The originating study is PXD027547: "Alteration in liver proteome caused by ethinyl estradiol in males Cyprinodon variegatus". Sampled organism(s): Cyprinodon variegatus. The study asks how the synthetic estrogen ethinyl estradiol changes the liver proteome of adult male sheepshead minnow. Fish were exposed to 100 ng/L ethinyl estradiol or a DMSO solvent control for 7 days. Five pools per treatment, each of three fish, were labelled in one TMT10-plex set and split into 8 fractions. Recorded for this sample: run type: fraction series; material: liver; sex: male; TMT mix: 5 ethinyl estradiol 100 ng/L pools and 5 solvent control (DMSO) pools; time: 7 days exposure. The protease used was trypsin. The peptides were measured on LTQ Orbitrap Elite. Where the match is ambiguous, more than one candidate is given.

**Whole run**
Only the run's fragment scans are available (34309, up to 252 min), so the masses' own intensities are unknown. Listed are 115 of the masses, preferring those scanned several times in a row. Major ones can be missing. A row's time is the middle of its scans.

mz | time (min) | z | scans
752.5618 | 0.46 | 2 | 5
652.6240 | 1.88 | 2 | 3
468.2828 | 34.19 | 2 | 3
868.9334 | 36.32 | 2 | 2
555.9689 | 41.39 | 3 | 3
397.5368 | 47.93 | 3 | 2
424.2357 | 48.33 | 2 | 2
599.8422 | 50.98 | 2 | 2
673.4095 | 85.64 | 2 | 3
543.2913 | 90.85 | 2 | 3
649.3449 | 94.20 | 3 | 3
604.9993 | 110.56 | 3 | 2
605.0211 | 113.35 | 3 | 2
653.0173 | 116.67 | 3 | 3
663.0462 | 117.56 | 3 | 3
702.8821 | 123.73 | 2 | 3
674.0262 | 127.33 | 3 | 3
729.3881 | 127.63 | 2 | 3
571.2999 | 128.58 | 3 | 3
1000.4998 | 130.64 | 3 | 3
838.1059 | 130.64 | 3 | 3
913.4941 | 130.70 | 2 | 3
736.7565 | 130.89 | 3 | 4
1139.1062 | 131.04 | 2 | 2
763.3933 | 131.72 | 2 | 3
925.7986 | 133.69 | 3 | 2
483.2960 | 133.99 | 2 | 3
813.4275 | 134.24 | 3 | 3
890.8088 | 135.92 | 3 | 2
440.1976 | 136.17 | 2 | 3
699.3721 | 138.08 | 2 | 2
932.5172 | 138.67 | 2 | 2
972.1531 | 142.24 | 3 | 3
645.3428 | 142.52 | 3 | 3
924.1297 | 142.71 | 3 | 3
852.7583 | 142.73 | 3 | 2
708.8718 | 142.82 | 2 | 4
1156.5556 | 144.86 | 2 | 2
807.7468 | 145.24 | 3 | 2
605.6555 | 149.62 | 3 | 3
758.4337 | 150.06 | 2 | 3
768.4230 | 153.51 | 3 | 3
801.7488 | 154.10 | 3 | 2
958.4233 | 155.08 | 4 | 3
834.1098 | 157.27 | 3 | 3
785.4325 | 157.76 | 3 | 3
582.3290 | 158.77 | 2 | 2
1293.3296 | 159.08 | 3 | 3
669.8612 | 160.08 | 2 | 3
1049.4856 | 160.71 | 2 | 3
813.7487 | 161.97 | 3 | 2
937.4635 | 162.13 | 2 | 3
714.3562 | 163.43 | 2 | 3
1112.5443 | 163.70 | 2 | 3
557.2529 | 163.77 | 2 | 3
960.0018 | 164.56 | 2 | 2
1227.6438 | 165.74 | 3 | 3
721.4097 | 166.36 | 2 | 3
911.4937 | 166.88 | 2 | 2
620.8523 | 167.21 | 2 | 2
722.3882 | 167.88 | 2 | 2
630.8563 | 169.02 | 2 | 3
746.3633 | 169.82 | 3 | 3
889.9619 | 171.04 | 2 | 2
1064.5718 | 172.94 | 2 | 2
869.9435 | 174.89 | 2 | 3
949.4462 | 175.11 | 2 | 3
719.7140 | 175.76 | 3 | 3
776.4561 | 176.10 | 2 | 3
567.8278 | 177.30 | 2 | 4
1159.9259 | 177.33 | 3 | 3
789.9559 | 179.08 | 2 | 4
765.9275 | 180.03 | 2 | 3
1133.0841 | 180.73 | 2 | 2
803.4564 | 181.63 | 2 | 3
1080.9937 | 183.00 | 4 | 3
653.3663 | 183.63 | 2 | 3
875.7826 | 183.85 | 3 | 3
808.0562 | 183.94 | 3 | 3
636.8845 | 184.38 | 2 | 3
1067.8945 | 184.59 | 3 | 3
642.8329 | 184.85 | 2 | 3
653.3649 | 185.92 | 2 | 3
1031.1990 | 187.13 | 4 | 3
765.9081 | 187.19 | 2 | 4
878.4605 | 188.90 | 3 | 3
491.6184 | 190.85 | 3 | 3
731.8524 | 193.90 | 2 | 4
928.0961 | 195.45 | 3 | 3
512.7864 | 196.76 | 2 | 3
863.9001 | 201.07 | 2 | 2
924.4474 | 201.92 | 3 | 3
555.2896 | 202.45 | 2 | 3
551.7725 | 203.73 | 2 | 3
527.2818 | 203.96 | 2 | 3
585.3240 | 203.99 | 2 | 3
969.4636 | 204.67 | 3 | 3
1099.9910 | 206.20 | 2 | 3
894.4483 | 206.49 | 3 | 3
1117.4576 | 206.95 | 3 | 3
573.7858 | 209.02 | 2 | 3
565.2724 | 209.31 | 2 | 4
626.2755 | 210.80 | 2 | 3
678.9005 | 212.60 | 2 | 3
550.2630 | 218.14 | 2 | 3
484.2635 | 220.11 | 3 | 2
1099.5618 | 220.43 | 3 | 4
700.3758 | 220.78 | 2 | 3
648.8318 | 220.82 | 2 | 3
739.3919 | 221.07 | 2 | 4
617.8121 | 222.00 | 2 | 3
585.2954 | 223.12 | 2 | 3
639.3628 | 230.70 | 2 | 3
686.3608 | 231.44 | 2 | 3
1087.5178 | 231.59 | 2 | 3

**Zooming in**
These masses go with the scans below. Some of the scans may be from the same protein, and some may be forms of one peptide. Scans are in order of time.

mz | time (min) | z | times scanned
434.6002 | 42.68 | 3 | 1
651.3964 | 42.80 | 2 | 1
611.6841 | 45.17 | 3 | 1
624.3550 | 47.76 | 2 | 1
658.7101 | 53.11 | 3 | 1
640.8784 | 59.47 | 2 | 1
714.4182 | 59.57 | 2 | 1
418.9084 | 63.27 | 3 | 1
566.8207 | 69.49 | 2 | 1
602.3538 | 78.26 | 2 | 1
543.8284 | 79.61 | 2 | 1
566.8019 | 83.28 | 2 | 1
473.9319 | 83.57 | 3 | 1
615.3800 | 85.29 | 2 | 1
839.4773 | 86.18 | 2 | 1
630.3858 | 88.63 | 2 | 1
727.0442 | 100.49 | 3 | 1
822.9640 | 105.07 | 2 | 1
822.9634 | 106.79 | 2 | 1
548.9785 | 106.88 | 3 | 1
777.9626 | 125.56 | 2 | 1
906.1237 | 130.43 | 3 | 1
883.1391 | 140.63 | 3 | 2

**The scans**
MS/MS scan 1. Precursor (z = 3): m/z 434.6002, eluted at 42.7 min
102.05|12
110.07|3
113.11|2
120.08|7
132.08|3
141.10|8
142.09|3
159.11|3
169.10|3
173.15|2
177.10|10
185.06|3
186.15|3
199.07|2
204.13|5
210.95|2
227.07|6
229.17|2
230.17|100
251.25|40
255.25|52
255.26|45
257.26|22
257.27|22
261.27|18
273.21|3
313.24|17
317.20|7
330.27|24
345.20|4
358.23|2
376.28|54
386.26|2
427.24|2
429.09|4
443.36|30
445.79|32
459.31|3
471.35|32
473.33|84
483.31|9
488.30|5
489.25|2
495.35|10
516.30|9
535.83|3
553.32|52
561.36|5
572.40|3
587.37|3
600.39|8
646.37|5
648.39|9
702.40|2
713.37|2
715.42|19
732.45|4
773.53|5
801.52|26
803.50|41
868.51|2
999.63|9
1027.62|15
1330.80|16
Proposed sequence: K[TMT6plex]LEDNPK[TMT6plex] (prob. 75%)
Peak identities:
376.28 y1
473.33 y2
587.37 y3
702.40 y4
471.35 b2
600.39 b3
715.42 b4
330.27 a1
443.36 a2
572.40 a3
102.05 E immonium
230.17 intact tag

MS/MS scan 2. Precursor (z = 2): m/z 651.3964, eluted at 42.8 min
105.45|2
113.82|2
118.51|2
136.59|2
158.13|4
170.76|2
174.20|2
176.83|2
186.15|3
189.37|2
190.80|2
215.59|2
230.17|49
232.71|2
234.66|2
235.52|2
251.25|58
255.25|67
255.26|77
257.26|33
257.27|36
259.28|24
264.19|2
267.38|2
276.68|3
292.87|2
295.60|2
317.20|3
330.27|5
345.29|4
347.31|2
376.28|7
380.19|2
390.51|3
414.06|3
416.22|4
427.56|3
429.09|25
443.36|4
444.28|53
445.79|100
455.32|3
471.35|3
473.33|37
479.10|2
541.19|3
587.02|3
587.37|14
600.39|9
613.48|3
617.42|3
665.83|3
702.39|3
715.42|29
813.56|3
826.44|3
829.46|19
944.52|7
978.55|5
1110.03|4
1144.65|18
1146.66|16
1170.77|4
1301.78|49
Proposed sequence: K[TMT6plex]LEDNPK[TMT6plex] (prob. 85%)
Peak identities:
376.28 y1
473.33 y2
587.37 y3
702.39 y4
416.22 y5^2+
944.52 y6
471.35 b2
600.39 b3
715.42 b4
829.46 b5
330.27 a1
443.36 a2
1301.78 precursor
230.17 intact tag

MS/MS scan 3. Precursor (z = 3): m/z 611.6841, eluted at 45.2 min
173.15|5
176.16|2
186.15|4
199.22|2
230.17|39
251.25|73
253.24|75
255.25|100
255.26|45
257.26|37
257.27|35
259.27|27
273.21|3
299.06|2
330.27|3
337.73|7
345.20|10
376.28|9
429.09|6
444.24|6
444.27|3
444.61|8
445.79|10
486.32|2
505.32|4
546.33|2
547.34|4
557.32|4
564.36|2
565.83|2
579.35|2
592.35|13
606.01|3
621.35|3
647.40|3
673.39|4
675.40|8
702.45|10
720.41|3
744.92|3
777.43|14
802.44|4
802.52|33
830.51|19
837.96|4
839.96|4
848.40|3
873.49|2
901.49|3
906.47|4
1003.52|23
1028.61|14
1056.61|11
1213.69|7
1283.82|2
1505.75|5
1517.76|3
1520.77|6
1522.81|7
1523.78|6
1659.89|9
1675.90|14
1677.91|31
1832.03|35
Proposed sequence: [TMT6plex]-DK[TMT6plex]QPEGQSEK[TMT6plex] (prob. 99%)
Peak identities:
376.28 y1
505.32 y2
592.35 y3
720.41 y4
777.43 y5
906.47 y6
1003.52 y7
744.92 y9^2+
345.20 b1
702.45 b2
830.51 b3
1056.61 b5
557.32 b6^2+
621.35 b7^2+
802.52 a3
1028.61 a5
606.01 precursor-NH3^3+
230.17 intact tag

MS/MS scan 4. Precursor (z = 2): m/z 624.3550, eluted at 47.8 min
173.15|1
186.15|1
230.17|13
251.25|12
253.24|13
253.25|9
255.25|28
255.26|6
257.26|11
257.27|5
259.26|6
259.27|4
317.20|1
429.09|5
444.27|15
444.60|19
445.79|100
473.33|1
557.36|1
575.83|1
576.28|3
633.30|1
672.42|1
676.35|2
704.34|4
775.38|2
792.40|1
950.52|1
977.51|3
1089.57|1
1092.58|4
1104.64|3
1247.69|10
Proposed sequence: [TMT6plex]-SSGDGAAK[TMT6plex]P (prob. 90%)
Peak identities:
473.33 y2
672.42 y5
317.20 b1
576.28 b4
633.30 b5
704.34 b6
775.38 b7
676.35 a6
1247.69 precursor
230.17 intact tag

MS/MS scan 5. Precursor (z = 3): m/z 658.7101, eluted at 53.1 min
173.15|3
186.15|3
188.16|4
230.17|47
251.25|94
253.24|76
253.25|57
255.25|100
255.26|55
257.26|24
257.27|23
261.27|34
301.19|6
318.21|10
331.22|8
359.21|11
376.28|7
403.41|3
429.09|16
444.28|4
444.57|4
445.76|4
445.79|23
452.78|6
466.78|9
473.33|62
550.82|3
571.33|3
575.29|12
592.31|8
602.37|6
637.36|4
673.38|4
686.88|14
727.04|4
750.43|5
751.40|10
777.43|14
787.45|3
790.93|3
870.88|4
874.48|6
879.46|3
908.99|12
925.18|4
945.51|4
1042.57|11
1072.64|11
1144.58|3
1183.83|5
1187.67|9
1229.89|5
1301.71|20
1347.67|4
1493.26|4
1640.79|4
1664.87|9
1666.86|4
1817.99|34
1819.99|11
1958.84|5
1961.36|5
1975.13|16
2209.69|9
Proposed sequence: [TMT6plex]-ESEK[TMT6plex]PASNAEPK[TMT6plex] (prob. 99%)
Peak identities:
376.28 y1
473.33 y2
602.37 y3
787.45 y5
874.48 y6
945.51 y7
1042.57 y8
359.21 b1
575.29 b3
466.78 b4^2+
550.82 b6^2+
1187.67 b7
1301.71 b8
686.88 b9^2+
751.40 b10^2+
331.22 a1
230.17 intact tag

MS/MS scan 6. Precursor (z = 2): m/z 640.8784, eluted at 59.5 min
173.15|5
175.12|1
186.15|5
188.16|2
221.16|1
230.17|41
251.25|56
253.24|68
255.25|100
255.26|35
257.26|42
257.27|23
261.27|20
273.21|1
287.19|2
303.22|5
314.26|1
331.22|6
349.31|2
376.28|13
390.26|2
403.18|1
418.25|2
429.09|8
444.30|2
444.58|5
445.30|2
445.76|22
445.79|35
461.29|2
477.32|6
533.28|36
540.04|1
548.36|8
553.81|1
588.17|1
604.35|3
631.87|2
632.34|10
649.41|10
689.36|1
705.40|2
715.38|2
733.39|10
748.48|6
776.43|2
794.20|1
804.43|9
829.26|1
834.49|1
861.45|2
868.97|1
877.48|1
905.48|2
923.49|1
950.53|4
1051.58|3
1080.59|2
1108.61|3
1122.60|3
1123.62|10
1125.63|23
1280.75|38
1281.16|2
Proposed sequence: [TMT6plex]-TSDVTATK[TMT6plex] (prob. 99%)
Peak identities:
376.28 y1
477.32 y2
548.36 y3
649.41 y4
748.48 y5
950.53 y7
331.22 b1
418.25 b2
533.28 b3
632.34 b4
733.39 b5
804.43 b6
905.48 b7
715.38 b5-H2O
303.22 a1
390.26 a2
604.35 a4
705.40 a5
776.43 a6
877.48 a7
631.87 precursor-H2O^2+
1280.75 precursor
230.17 intact tag

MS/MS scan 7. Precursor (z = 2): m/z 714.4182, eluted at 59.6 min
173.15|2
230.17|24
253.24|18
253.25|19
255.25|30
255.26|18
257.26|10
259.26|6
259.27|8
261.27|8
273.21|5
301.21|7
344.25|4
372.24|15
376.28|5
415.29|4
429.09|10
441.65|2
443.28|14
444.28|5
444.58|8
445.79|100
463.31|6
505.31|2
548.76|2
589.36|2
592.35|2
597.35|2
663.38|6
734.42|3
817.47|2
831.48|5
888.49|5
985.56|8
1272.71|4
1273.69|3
Proposed sequence: [TMT6plex]-AAAPGPAAESK[TMT6plex] (prob. 99%)
Peak identities:
376.28 y1
463.31 y2
592.35 y3
663.38 y4
734.42 y5
831.48 y6
888.49 y7
985.56 y8
301.21 b1
372.24 b2
443.28 b3
597.35 b5
273.21 a1
344.25 a2
415.29 a3
230.17 intact tag

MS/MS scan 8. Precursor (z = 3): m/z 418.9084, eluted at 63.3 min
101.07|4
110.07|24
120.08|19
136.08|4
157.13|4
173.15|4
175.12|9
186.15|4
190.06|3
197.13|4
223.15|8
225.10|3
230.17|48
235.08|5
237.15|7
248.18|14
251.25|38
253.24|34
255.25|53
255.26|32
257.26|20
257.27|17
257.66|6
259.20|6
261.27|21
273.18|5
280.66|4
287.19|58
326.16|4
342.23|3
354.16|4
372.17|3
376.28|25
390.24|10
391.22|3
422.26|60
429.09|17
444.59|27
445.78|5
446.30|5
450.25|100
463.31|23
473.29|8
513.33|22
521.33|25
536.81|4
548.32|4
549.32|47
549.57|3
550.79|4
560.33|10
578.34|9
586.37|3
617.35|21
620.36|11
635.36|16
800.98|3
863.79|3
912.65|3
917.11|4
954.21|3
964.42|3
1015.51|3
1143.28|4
Proposed sequence: [TMT6plex]-GYVAGDSK[TMT6plex] (prob. 99%)
Peak identities:
376.28 y1
463.31 y2
578.34 y3
635.36 y4
287.19 b1
450.25 b2
549.32 b3
620.36 b4
223.15 y2-H2O^2+
560.33 y3-H2O
280.66 y3-H2O^2+
617.35 y4-H2O
259.20 a1
422.26 a2
521.33 a3
136.08 Y immonium
230.17 intact tag

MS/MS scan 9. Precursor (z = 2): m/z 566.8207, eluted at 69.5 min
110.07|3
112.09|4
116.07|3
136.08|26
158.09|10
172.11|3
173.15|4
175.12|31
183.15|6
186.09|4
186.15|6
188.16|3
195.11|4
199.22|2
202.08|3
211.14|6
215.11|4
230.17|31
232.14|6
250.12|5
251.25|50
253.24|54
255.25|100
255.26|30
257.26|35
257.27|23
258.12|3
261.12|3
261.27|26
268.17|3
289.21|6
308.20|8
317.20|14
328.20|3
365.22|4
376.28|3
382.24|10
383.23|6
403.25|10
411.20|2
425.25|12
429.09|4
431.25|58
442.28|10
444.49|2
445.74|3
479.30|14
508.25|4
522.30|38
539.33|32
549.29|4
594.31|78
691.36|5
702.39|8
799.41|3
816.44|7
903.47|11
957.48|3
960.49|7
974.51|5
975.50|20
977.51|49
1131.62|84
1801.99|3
Proposed sequence: [TMT6plex]-SNYPPLGR (prob. 99%)
Peak identities:
175.12 y1
232.14 y2
442.28 y4
539.33 y5
702.39 y6
816.44 y7
317.20 b1
431.25 b2
594.31 b3
691.36 b4
158.09 y1-NH3
215.11 y2-NH3
328.20 y3-NH3
425.25 y4-NH3
522.30 y5-NH3
799.41 y7-NH3
289.21 a1
403.25 a2
268.17 internal PLG
308.20 internal PPL
365.22 internal PPLG
112.09 R-NH3 immonium
136.08 Y immonium
230.17 intact tag

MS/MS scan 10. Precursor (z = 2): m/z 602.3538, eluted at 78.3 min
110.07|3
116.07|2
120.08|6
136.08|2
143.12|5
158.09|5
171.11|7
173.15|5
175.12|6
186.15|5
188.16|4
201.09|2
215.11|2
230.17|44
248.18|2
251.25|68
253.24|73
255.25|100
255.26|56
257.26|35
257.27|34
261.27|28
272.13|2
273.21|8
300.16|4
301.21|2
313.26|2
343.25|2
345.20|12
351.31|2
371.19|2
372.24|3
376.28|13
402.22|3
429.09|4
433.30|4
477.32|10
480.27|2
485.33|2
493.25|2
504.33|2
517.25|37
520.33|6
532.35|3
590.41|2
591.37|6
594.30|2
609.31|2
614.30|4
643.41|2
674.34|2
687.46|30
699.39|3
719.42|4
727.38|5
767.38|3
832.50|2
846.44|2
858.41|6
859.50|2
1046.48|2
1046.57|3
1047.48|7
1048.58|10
Proposed sequence: [TMT6plex]-DGDPLTK[TMT6plex] (prob. 99%)
Peak identities:
376.28 y1
477.32 y2
590.41 y3
687.46 y4
859.50 y6
345.20 b1
402.22 b2
517.25 b3
614.30 b4
727.38 b5
699.39 a5
230.17 intact tag

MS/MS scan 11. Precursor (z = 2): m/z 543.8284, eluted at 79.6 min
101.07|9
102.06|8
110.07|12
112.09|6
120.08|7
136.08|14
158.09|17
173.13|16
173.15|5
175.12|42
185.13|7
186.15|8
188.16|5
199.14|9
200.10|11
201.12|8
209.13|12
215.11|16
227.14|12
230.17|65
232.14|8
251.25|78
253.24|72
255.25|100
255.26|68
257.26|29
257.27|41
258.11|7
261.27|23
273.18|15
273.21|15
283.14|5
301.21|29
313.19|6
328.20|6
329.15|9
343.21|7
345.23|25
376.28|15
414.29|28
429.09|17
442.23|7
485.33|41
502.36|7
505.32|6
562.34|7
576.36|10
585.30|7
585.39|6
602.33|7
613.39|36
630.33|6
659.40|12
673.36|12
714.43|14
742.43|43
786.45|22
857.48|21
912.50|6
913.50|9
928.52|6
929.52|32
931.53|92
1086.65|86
Proposed sequence: [TMT6plex]-ALAQELGR (prob. 99%)
Peak identities:
175.12 y1
232.14 y2
345.23 y3
602.33 y5
673.36 y6
786.45 y7
301.21 b1
414.29 b2
485.33 b3
613.39 b4
742.43 b5
158.09 y1-NH3
215.11 y2-NH3
328.20 y3-NH3
585.30 y5-NH3
273.21 a1
585.39 a4
714.43 a5
1086.65 precursor
313.19 internal LAQ
329.15 internal AQE
442.23 internal LAQE
101.07 Q immonium
102.06 E immonium
112.09 R-NH3 immonium
230.17 intact tag

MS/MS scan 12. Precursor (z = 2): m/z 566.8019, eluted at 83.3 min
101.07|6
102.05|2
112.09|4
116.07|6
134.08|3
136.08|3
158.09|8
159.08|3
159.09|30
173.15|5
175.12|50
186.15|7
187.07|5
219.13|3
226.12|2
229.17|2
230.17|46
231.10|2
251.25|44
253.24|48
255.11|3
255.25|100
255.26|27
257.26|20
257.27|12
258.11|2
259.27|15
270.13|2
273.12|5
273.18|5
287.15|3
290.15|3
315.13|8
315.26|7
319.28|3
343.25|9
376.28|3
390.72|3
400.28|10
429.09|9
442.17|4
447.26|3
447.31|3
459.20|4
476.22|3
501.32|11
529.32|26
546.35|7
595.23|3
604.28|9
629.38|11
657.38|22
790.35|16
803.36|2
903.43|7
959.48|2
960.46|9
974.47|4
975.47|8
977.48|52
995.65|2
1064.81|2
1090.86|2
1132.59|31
Proposed sequence: [TMT6plex]-IGEQWDR (prob. 90%)
Peak identities:
175.12 y1
290.15 y2
476.22 y3
604.28 y4
790.35 y6
343.25 b1
400.28 b2
529.32 b3
657.38 b4
158.09 y1-NH3
273.12 y2-NH3
459.20 y3-NH3
315.26 a1
501.32 a3
629.38 a4
1132.59 precursor
315.13 internal GEQ
101.07 Q immonium
102.05 E immonium
112.09 R-NH3 immonium
159.09 W immonium
230.17 intact tag

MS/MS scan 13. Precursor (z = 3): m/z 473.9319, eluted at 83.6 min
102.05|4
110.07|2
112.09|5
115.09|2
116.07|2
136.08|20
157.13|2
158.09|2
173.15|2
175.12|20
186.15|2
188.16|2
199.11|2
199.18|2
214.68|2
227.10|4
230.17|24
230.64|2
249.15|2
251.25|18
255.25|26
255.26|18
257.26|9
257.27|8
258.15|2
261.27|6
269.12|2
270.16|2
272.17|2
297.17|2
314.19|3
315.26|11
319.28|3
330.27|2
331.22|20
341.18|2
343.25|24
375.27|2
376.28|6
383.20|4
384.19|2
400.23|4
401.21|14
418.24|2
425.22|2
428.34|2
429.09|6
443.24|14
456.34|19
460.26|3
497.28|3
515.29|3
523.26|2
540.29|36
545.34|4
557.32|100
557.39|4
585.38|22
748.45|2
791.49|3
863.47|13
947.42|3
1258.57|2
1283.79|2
Proposed sequence: [TMT6plex]-LIEYDPERR (prob. 99%)
Peak identities:
175.12 y1
331.22 y2
460.26 y3
230.64 y3^2+
557.32 y4
343.25 b1
456.34 b2
585.38 b3
748.45 b4
863.47 b5
158.09 y1-NH3
314.19 y2-NH3
443.24 y3-NH3
540.29 y4-NH3
270.16 y4-H2O^2+
947.42 y7-NH3
315.26 a1
428.34 a2
557.39 a3
199.11 internal PE-CO
227.10 internal PE
383.20 internal PER
102.05 E immonium
112.09 R-NH3 immonium
136.08 Y immonium
230.17 intact tag

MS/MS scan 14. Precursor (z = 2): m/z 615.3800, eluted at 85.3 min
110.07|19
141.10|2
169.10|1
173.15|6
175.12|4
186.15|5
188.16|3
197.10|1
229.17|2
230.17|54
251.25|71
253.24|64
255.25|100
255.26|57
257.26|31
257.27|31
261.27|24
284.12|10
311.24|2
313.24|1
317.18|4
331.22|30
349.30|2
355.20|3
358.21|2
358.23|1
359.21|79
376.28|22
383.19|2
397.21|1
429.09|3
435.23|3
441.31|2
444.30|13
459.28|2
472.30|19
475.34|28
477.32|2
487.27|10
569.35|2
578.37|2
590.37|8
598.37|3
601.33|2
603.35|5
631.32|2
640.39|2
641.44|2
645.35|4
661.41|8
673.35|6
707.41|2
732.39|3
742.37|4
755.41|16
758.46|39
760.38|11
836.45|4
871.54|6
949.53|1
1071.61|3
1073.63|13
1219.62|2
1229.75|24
Proposed sequence: [TMT6plex]-EIPADVK[TMT6plex] (prob. 99%)
Peak identities:
376.28 y1
475.34 y2
590.37 y3
661.41 y4
758.46 y5
871.54 y6
359.21 b1
472.30 b2
569.35 b3
640.39 b4
755.41 b5
331.22 a1
444.30 a2
1229.75 precursor
284.12 internal PAD
383.19 internal PADV
397.21 internal IPAD
230.17 intact tag

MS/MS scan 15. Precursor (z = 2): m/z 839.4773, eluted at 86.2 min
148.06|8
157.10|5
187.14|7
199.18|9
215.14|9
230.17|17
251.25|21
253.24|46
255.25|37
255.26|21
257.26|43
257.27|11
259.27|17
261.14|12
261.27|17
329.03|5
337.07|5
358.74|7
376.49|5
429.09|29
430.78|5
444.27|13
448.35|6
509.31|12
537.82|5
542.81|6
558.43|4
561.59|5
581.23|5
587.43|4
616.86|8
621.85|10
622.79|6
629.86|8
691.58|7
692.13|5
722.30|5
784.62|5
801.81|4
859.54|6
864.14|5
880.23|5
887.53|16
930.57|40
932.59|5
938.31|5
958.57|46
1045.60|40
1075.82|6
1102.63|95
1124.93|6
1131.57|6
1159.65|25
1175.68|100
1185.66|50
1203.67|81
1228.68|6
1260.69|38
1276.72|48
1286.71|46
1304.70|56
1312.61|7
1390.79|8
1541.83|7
Proposed sequence: [TMT6plex]-K[TMT6plex]EGNASGTTLLE (prob. 99%)
Peak identities:
148.06 y1
261.14 y2
587.43 b1
887.53 b4
958.57 b5
1045.60 b6
1102.63 b7
1203.67 b8
1304.70 b9
542.81 b7-H2O^2+
1185.66 b8-H2O
1286.71 b9-H2O
859.54 a4
930.57 a5
1175.68 a8
1276.72 a9
230.17 intact tag

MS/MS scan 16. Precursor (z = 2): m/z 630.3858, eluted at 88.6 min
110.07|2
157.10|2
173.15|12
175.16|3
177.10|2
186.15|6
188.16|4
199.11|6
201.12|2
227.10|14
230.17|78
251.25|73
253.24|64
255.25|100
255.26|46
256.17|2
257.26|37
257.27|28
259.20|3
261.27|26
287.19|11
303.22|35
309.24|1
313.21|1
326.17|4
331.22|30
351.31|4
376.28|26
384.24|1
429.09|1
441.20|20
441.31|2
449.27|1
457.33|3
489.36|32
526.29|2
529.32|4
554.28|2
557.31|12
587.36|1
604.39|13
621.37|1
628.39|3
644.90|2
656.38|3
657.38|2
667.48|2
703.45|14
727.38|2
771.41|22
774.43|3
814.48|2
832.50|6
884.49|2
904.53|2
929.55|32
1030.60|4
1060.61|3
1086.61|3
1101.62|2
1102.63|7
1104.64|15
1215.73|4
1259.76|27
Proposed sequence: [TMT6plex]-TPEVDIK[TMT6plex] (prob. 95%)
Peak identities:
376.28 y1
489.36 y2
604.39 y3
703.45 y4
832.50 y5
929.55 y6
331.22 b1
557.31 b3
656.38 b4
771.41 b5
884.49 b6
587.36 y3-NH3
814.48 y5-H2O
303.22 a1
529.32 a3
628.39 a4
621.37 precursor-H2O^2+
1259.76 precursor
326.17 internal PEV
441.20 internal PEVD
554.28 internal PEVDI
230.17 intact tag

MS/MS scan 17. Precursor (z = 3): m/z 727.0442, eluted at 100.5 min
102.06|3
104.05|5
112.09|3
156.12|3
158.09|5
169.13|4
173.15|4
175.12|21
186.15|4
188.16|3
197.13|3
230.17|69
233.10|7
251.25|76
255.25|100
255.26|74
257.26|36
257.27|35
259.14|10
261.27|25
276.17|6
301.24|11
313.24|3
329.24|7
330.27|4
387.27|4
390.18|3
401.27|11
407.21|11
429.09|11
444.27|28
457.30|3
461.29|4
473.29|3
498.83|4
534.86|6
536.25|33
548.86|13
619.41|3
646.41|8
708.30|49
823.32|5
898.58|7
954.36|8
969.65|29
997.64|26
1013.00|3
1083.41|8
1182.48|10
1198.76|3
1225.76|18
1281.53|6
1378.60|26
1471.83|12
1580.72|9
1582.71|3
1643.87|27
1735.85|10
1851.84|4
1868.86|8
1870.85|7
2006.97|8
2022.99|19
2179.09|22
Proposed sequence: [TMT6plex]-VDK[TMT6plex]PVVEMDGDEMTR (prob. 99%)
Peak identities:
175.12 y1
276.17 y2
407.21 y3
536.25 y4
708.30 y6
823.32 y7
954.36 y8
1083.41 y9
1182.48 y10
1378.60 y12
1735.85 y13
329.24 b1
444.27 b2
401.27 b3^2+
898.58 b4
997.64 b5
548.86 b6^2+
1225.76 b7
1471.83 b9
1643.87 b11
158.09 y1-NH3
259.14 y2-NH3
390.18 y3-NH3
301.24 a1
969.65 a5
102.06 E immonium
104.05 M immonium
112.09 R-NH3 immonium
230.17 intact tag

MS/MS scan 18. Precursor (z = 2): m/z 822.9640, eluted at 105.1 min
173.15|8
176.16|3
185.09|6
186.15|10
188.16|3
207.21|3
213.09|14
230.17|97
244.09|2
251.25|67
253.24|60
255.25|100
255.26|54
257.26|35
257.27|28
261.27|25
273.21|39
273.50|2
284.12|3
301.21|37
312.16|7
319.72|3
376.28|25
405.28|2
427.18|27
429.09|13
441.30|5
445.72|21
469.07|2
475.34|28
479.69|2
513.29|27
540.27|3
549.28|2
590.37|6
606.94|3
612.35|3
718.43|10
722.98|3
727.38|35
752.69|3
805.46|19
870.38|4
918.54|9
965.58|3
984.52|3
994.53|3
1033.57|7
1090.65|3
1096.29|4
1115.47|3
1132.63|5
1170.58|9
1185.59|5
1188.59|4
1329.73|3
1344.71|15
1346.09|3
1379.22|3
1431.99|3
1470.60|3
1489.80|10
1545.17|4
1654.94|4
Proposed sequence: [TMT6plex]-APDVDVSGADLK[TMT6plex] (prob. 90%)
Peak identities:
376.28 y1
918.54 y7
1033.57 y8
1132.63 y9
1344.71 y11
301.21 b1
513.29 b3
612.35 b4
727.38 b5
273.21 a1
244.09 internal GAD
312.16 internal PDV
427.18 internal PDVD
230.17 intact tag

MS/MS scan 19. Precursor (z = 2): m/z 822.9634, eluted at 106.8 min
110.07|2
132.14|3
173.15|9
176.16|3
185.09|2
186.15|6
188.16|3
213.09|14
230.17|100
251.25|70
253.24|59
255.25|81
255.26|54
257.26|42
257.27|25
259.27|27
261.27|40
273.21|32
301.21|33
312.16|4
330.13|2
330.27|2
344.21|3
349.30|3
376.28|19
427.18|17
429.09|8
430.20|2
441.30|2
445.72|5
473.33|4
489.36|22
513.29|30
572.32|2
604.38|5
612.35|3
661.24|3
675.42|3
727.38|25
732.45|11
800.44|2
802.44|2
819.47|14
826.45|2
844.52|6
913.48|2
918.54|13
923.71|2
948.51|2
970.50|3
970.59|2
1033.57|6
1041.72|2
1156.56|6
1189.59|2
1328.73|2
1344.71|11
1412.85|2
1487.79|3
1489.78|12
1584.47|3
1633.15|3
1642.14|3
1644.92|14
Same precursor as scan 18, but 2 min later. Shared peaks include that scan's b1, b3, b4, b5, y1, y7, y8 and y11.
Proposed sequence: [TMT6plex]-APDVDVSGADLK[TMT6plex] (prob. 99%)
Peak identities:
376.28 y1
489.36 y2
604.38 y3
675.42 y4
732.45 y5
819.47 y6
918.54 y7
1033.57 y8
1344.71 y11
301.21 b1
513.29 b3
612.35 b4
727.38 b5
826.45 b6
913.48 b7
970.50 b8
1156.56 b10
802.44 y6-NH3
273.21 a1
1644.92 precursor
312.16 internal PDV
330.13 internal DVD
427.18 internal PDVD
230.17 intact tag

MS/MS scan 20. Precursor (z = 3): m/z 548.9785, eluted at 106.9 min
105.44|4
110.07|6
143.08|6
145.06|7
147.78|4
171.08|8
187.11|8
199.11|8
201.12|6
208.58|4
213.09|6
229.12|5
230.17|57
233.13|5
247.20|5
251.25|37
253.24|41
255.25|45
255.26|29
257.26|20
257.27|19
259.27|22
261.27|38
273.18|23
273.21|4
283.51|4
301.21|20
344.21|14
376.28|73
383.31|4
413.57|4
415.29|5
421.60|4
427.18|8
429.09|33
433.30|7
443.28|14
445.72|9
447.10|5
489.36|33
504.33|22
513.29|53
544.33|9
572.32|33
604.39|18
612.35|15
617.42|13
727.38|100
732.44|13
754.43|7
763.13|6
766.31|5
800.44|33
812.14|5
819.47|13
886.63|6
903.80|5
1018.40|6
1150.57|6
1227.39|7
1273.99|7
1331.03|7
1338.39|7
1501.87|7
Same neutral mass as scan 18, at another charge, but 2 min later. Recurring here: scan 18's b1, b3, b4, b5 and y1.
Proposed sequence: [TMT6plex]-APDVDVSGADLK[TMT6plex] (prob. 99%)
Peak identities:
376.28 y1
489.36 y2
604.39 y3
732.44 y5
819.47 y6
301.21 b1
513.29 b3
612.35 b4
727.38 b5
273.21 a1
427.18 internal PDVD
230.17 intact tag

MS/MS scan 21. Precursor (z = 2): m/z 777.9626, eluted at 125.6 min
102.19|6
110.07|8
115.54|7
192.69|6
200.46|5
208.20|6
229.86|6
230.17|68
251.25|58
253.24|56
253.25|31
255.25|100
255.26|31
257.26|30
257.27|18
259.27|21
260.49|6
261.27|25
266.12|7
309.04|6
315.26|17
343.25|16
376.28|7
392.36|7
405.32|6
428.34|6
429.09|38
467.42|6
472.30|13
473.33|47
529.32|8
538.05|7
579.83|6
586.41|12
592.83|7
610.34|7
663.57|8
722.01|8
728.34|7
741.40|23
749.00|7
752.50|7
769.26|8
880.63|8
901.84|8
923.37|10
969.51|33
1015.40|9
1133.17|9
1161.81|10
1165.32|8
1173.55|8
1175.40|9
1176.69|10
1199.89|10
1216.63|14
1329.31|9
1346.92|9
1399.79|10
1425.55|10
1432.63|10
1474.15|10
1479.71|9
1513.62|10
Proposed sequence: [TMT6plex]-IEGPDIDLPK[TMT6plex] (prob. 99%)
Peak identities:
376.28 y1
473.33 y2
586.41 y3
343.25 b1
472.30 b2
529.32 b3
741.40 b5
969.51 b7
315.26 a1
230.17 intact tag

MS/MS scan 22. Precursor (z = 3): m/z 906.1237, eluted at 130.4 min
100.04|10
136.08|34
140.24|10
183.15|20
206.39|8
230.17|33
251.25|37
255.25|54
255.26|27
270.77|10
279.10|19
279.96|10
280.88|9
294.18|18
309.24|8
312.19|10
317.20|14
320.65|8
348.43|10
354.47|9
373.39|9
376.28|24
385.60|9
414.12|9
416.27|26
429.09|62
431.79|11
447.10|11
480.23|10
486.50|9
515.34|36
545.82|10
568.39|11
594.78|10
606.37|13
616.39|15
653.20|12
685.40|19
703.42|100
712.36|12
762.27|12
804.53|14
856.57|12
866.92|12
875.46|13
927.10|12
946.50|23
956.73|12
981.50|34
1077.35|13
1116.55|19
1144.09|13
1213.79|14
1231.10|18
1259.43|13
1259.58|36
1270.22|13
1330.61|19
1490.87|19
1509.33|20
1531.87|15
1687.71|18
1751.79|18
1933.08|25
Proposed sequence: [TMT6plex]-SVVTSYDYDAPLTEAGDPTEK[TMT6plex] (prob. 99%)
Peak identities:
376.28 y1
606.37 y3
875.46 y6
946.50 y7
317.20 b1
416.27 b2
515.34 b3
616.39 b4
703.42 b5
981.50 b7
1259.58 b9
1330.61 b10
685.40 b5-H2O
294.18 internal PLT-H2O
312.19 internal PLT
136.08 Y immonium
230.17 intact tag

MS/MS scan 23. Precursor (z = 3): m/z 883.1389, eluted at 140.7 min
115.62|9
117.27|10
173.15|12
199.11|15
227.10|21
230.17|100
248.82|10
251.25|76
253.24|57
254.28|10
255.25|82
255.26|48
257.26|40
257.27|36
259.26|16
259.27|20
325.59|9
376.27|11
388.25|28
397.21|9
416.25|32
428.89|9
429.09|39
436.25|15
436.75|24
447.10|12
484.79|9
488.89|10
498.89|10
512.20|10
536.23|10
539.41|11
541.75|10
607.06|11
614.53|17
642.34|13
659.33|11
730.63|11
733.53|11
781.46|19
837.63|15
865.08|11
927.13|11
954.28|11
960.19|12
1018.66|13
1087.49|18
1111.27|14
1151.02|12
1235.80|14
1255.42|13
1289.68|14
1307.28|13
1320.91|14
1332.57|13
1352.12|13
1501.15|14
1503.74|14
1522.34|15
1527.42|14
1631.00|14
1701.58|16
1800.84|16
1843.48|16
Proposed sequence: [TMT6plex]-WPEVDDDSIDDLGEVK[TMT6plex]K[TMT6plex] (prob. 90%)
Peak identities:
376.27 y1
733.53 y2
1018.66 y5
781.46 y10^2+
416.25 b1
642.34 b3
388.25 a1
230.17 intact tag

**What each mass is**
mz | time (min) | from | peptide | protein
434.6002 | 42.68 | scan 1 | K[TMT6plex]LEDNPK[TMT6plex] (uncertain) | Elongation factor 1-alpha (A0A3Q2DBM8), if the peptide is right
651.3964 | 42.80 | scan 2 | K[TMT6plex]LEDNPK[TMT6plex] | Elongation factor 1-alpha (A0A3Q2DBM8)
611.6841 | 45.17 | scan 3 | [TMT6plex]-DK[TMT6plex]QPEGQSEK[TMT6plex] | Thyroid hormone receptor associated protein 3b (A0A3Q2DLH1)
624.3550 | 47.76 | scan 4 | [TMT6plex]-SSGDGAAK[TMT6plex]P | Thyroid hormone receptor associated protein 3b (A0A3Q2DLH1)
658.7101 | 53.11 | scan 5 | [TMT6plex]-ESEK[TMT6plex]PASNAEPK[TMT6plex] | Brain abundant, membrane attached signal protein 1 (A0A3Q2E2R3)
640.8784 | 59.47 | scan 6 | [TMT6plex]-TSDVTATK[TMT6plex] | RNA helicase (A0A3Q2E158)
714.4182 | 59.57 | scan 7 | [TMT6plex]-AAAPGPAAESK[TMT6plex] | Brain abundant, membrane attached signal protein 1 (A0A3Q2E2R3)
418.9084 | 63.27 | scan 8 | [TMT6plex]-GYVAGDSK[TMT6plex] | Elongation factor 1-alpha (A0A3Q2DBM8)
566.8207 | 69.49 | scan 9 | [TMT6plex]-SNYPPLGR | Elongation factor 1-alpha (A0A3Q2DBM8)
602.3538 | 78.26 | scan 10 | [TMT6plex]-DGDPLTK[TMT6plex] | Lactoylglutathione lyase (A0A3Q2CG04)
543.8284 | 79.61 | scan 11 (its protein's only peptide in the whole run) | [TMT6plex]-ALAQELGR | glucuronosyltransferase (A0A3Q2GNB6) (rests on one peptide)
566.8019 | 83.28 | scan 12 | [TMT6plex]-IGEQWDR | Fibronectin (A0A3Q2DZW3)
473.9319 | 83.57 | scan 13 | [TMT6plex]-LIEYDPERR | H/ACA ribonucleoprotein complex subunit DKC1 (A0A3Q2CS30)
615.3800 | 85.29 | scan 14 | [TMT6plex]-EIPADVK[TMT6plex] | Lactoylglutathione lyase (A0A3Q2CG04)
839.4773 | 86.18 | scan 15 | [TMT6plex]-K[TMT6plex]EGNASGTTLLE | Elongation factor 1-alpha (A0A3Q2DBM8)
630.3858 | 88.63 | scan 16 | [TMT6plex]-TPEVDIK[TMT6plex] | AHNAK nucleoprotein (A0A3Q2DG14)
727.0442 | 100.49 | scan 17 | [TMT6plex]-VDK[TMT6plex]PVVEMDGDEMTR | Isocitrate dehydrogenase [NADP] (A0A3Q2DA04)
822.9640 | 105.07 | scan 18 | [TMT6plex]-APDVDVSGADLK[TMT6plex] | AHNAK nucleoprotein (A0A3Q2DG14)
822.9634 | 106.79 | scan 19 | [TMT6plex]-APDVDVSGADLK[TMT6plex] | AHNAK nucleoprotein (A0A3Q2DG14)
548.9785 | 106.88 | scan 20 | [TMT6plex]-APDVDVSGADLK[TMT6plex] | AHNAK nucleoprotein (A0A3Q2DG14)
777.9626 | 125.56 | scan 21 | [TMT6plex]-IEGPDIDLPK[TMT6plex] | AHNAK nucleoprotein (A0A3Q2DG14)
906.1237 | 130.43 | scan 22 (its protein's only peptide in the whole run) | [TMT6plex]-SVVTSYDYDAPLTEAGDPTEK[TMT6plex] | Galactosidase, beta 1-like (A0A3Q2GBH5) (rests on one peptide)
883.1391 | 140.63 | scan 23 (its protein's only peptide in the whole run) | [TMT6plex]-WPEVDDDSIDDLGEVK[TMT6plex]K[TMT6plex] | Density-regulated protein (A0A3Q2CJA7) (rests on one peptide)

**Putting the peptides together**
- Scans 2, 8, 9 and 15: 4 peptides of Elongation factor 1-alpha (A0A3Q2DBM8). These scans cover residues 219-230, 323-330, 386-392 and 416-423 of its 494 residues. Scan 1 may belong here too.
- Scans 3 and 4: 2 peptides of Thyroid hormone receptor associated protein 3b (A0A3Q2DLH1). These scans cover residues 194-203 and 879-887 of its 887 residues.
- Scans 5 and 7: 2 peptides of Brain abundant, membrane attached signal protein 1 (A0A3Q2E2R3). These scans cover residues 83-94 and 130-140 of its 215 residues.
- Scans 10 and 14: 2 peptides of Lactoylglutathione lyase (A0A3Q2CG04). These scans cover residues 16-22 and 74-80 of its 179 residues.
- Scans 16, 18, 19, 20 and 21: 3 peptides of AHNAK nucleoprotein (A0A3Q2DG14). These scans cover residues 570-581, 628-634 and 792-801 of its 1752 residues.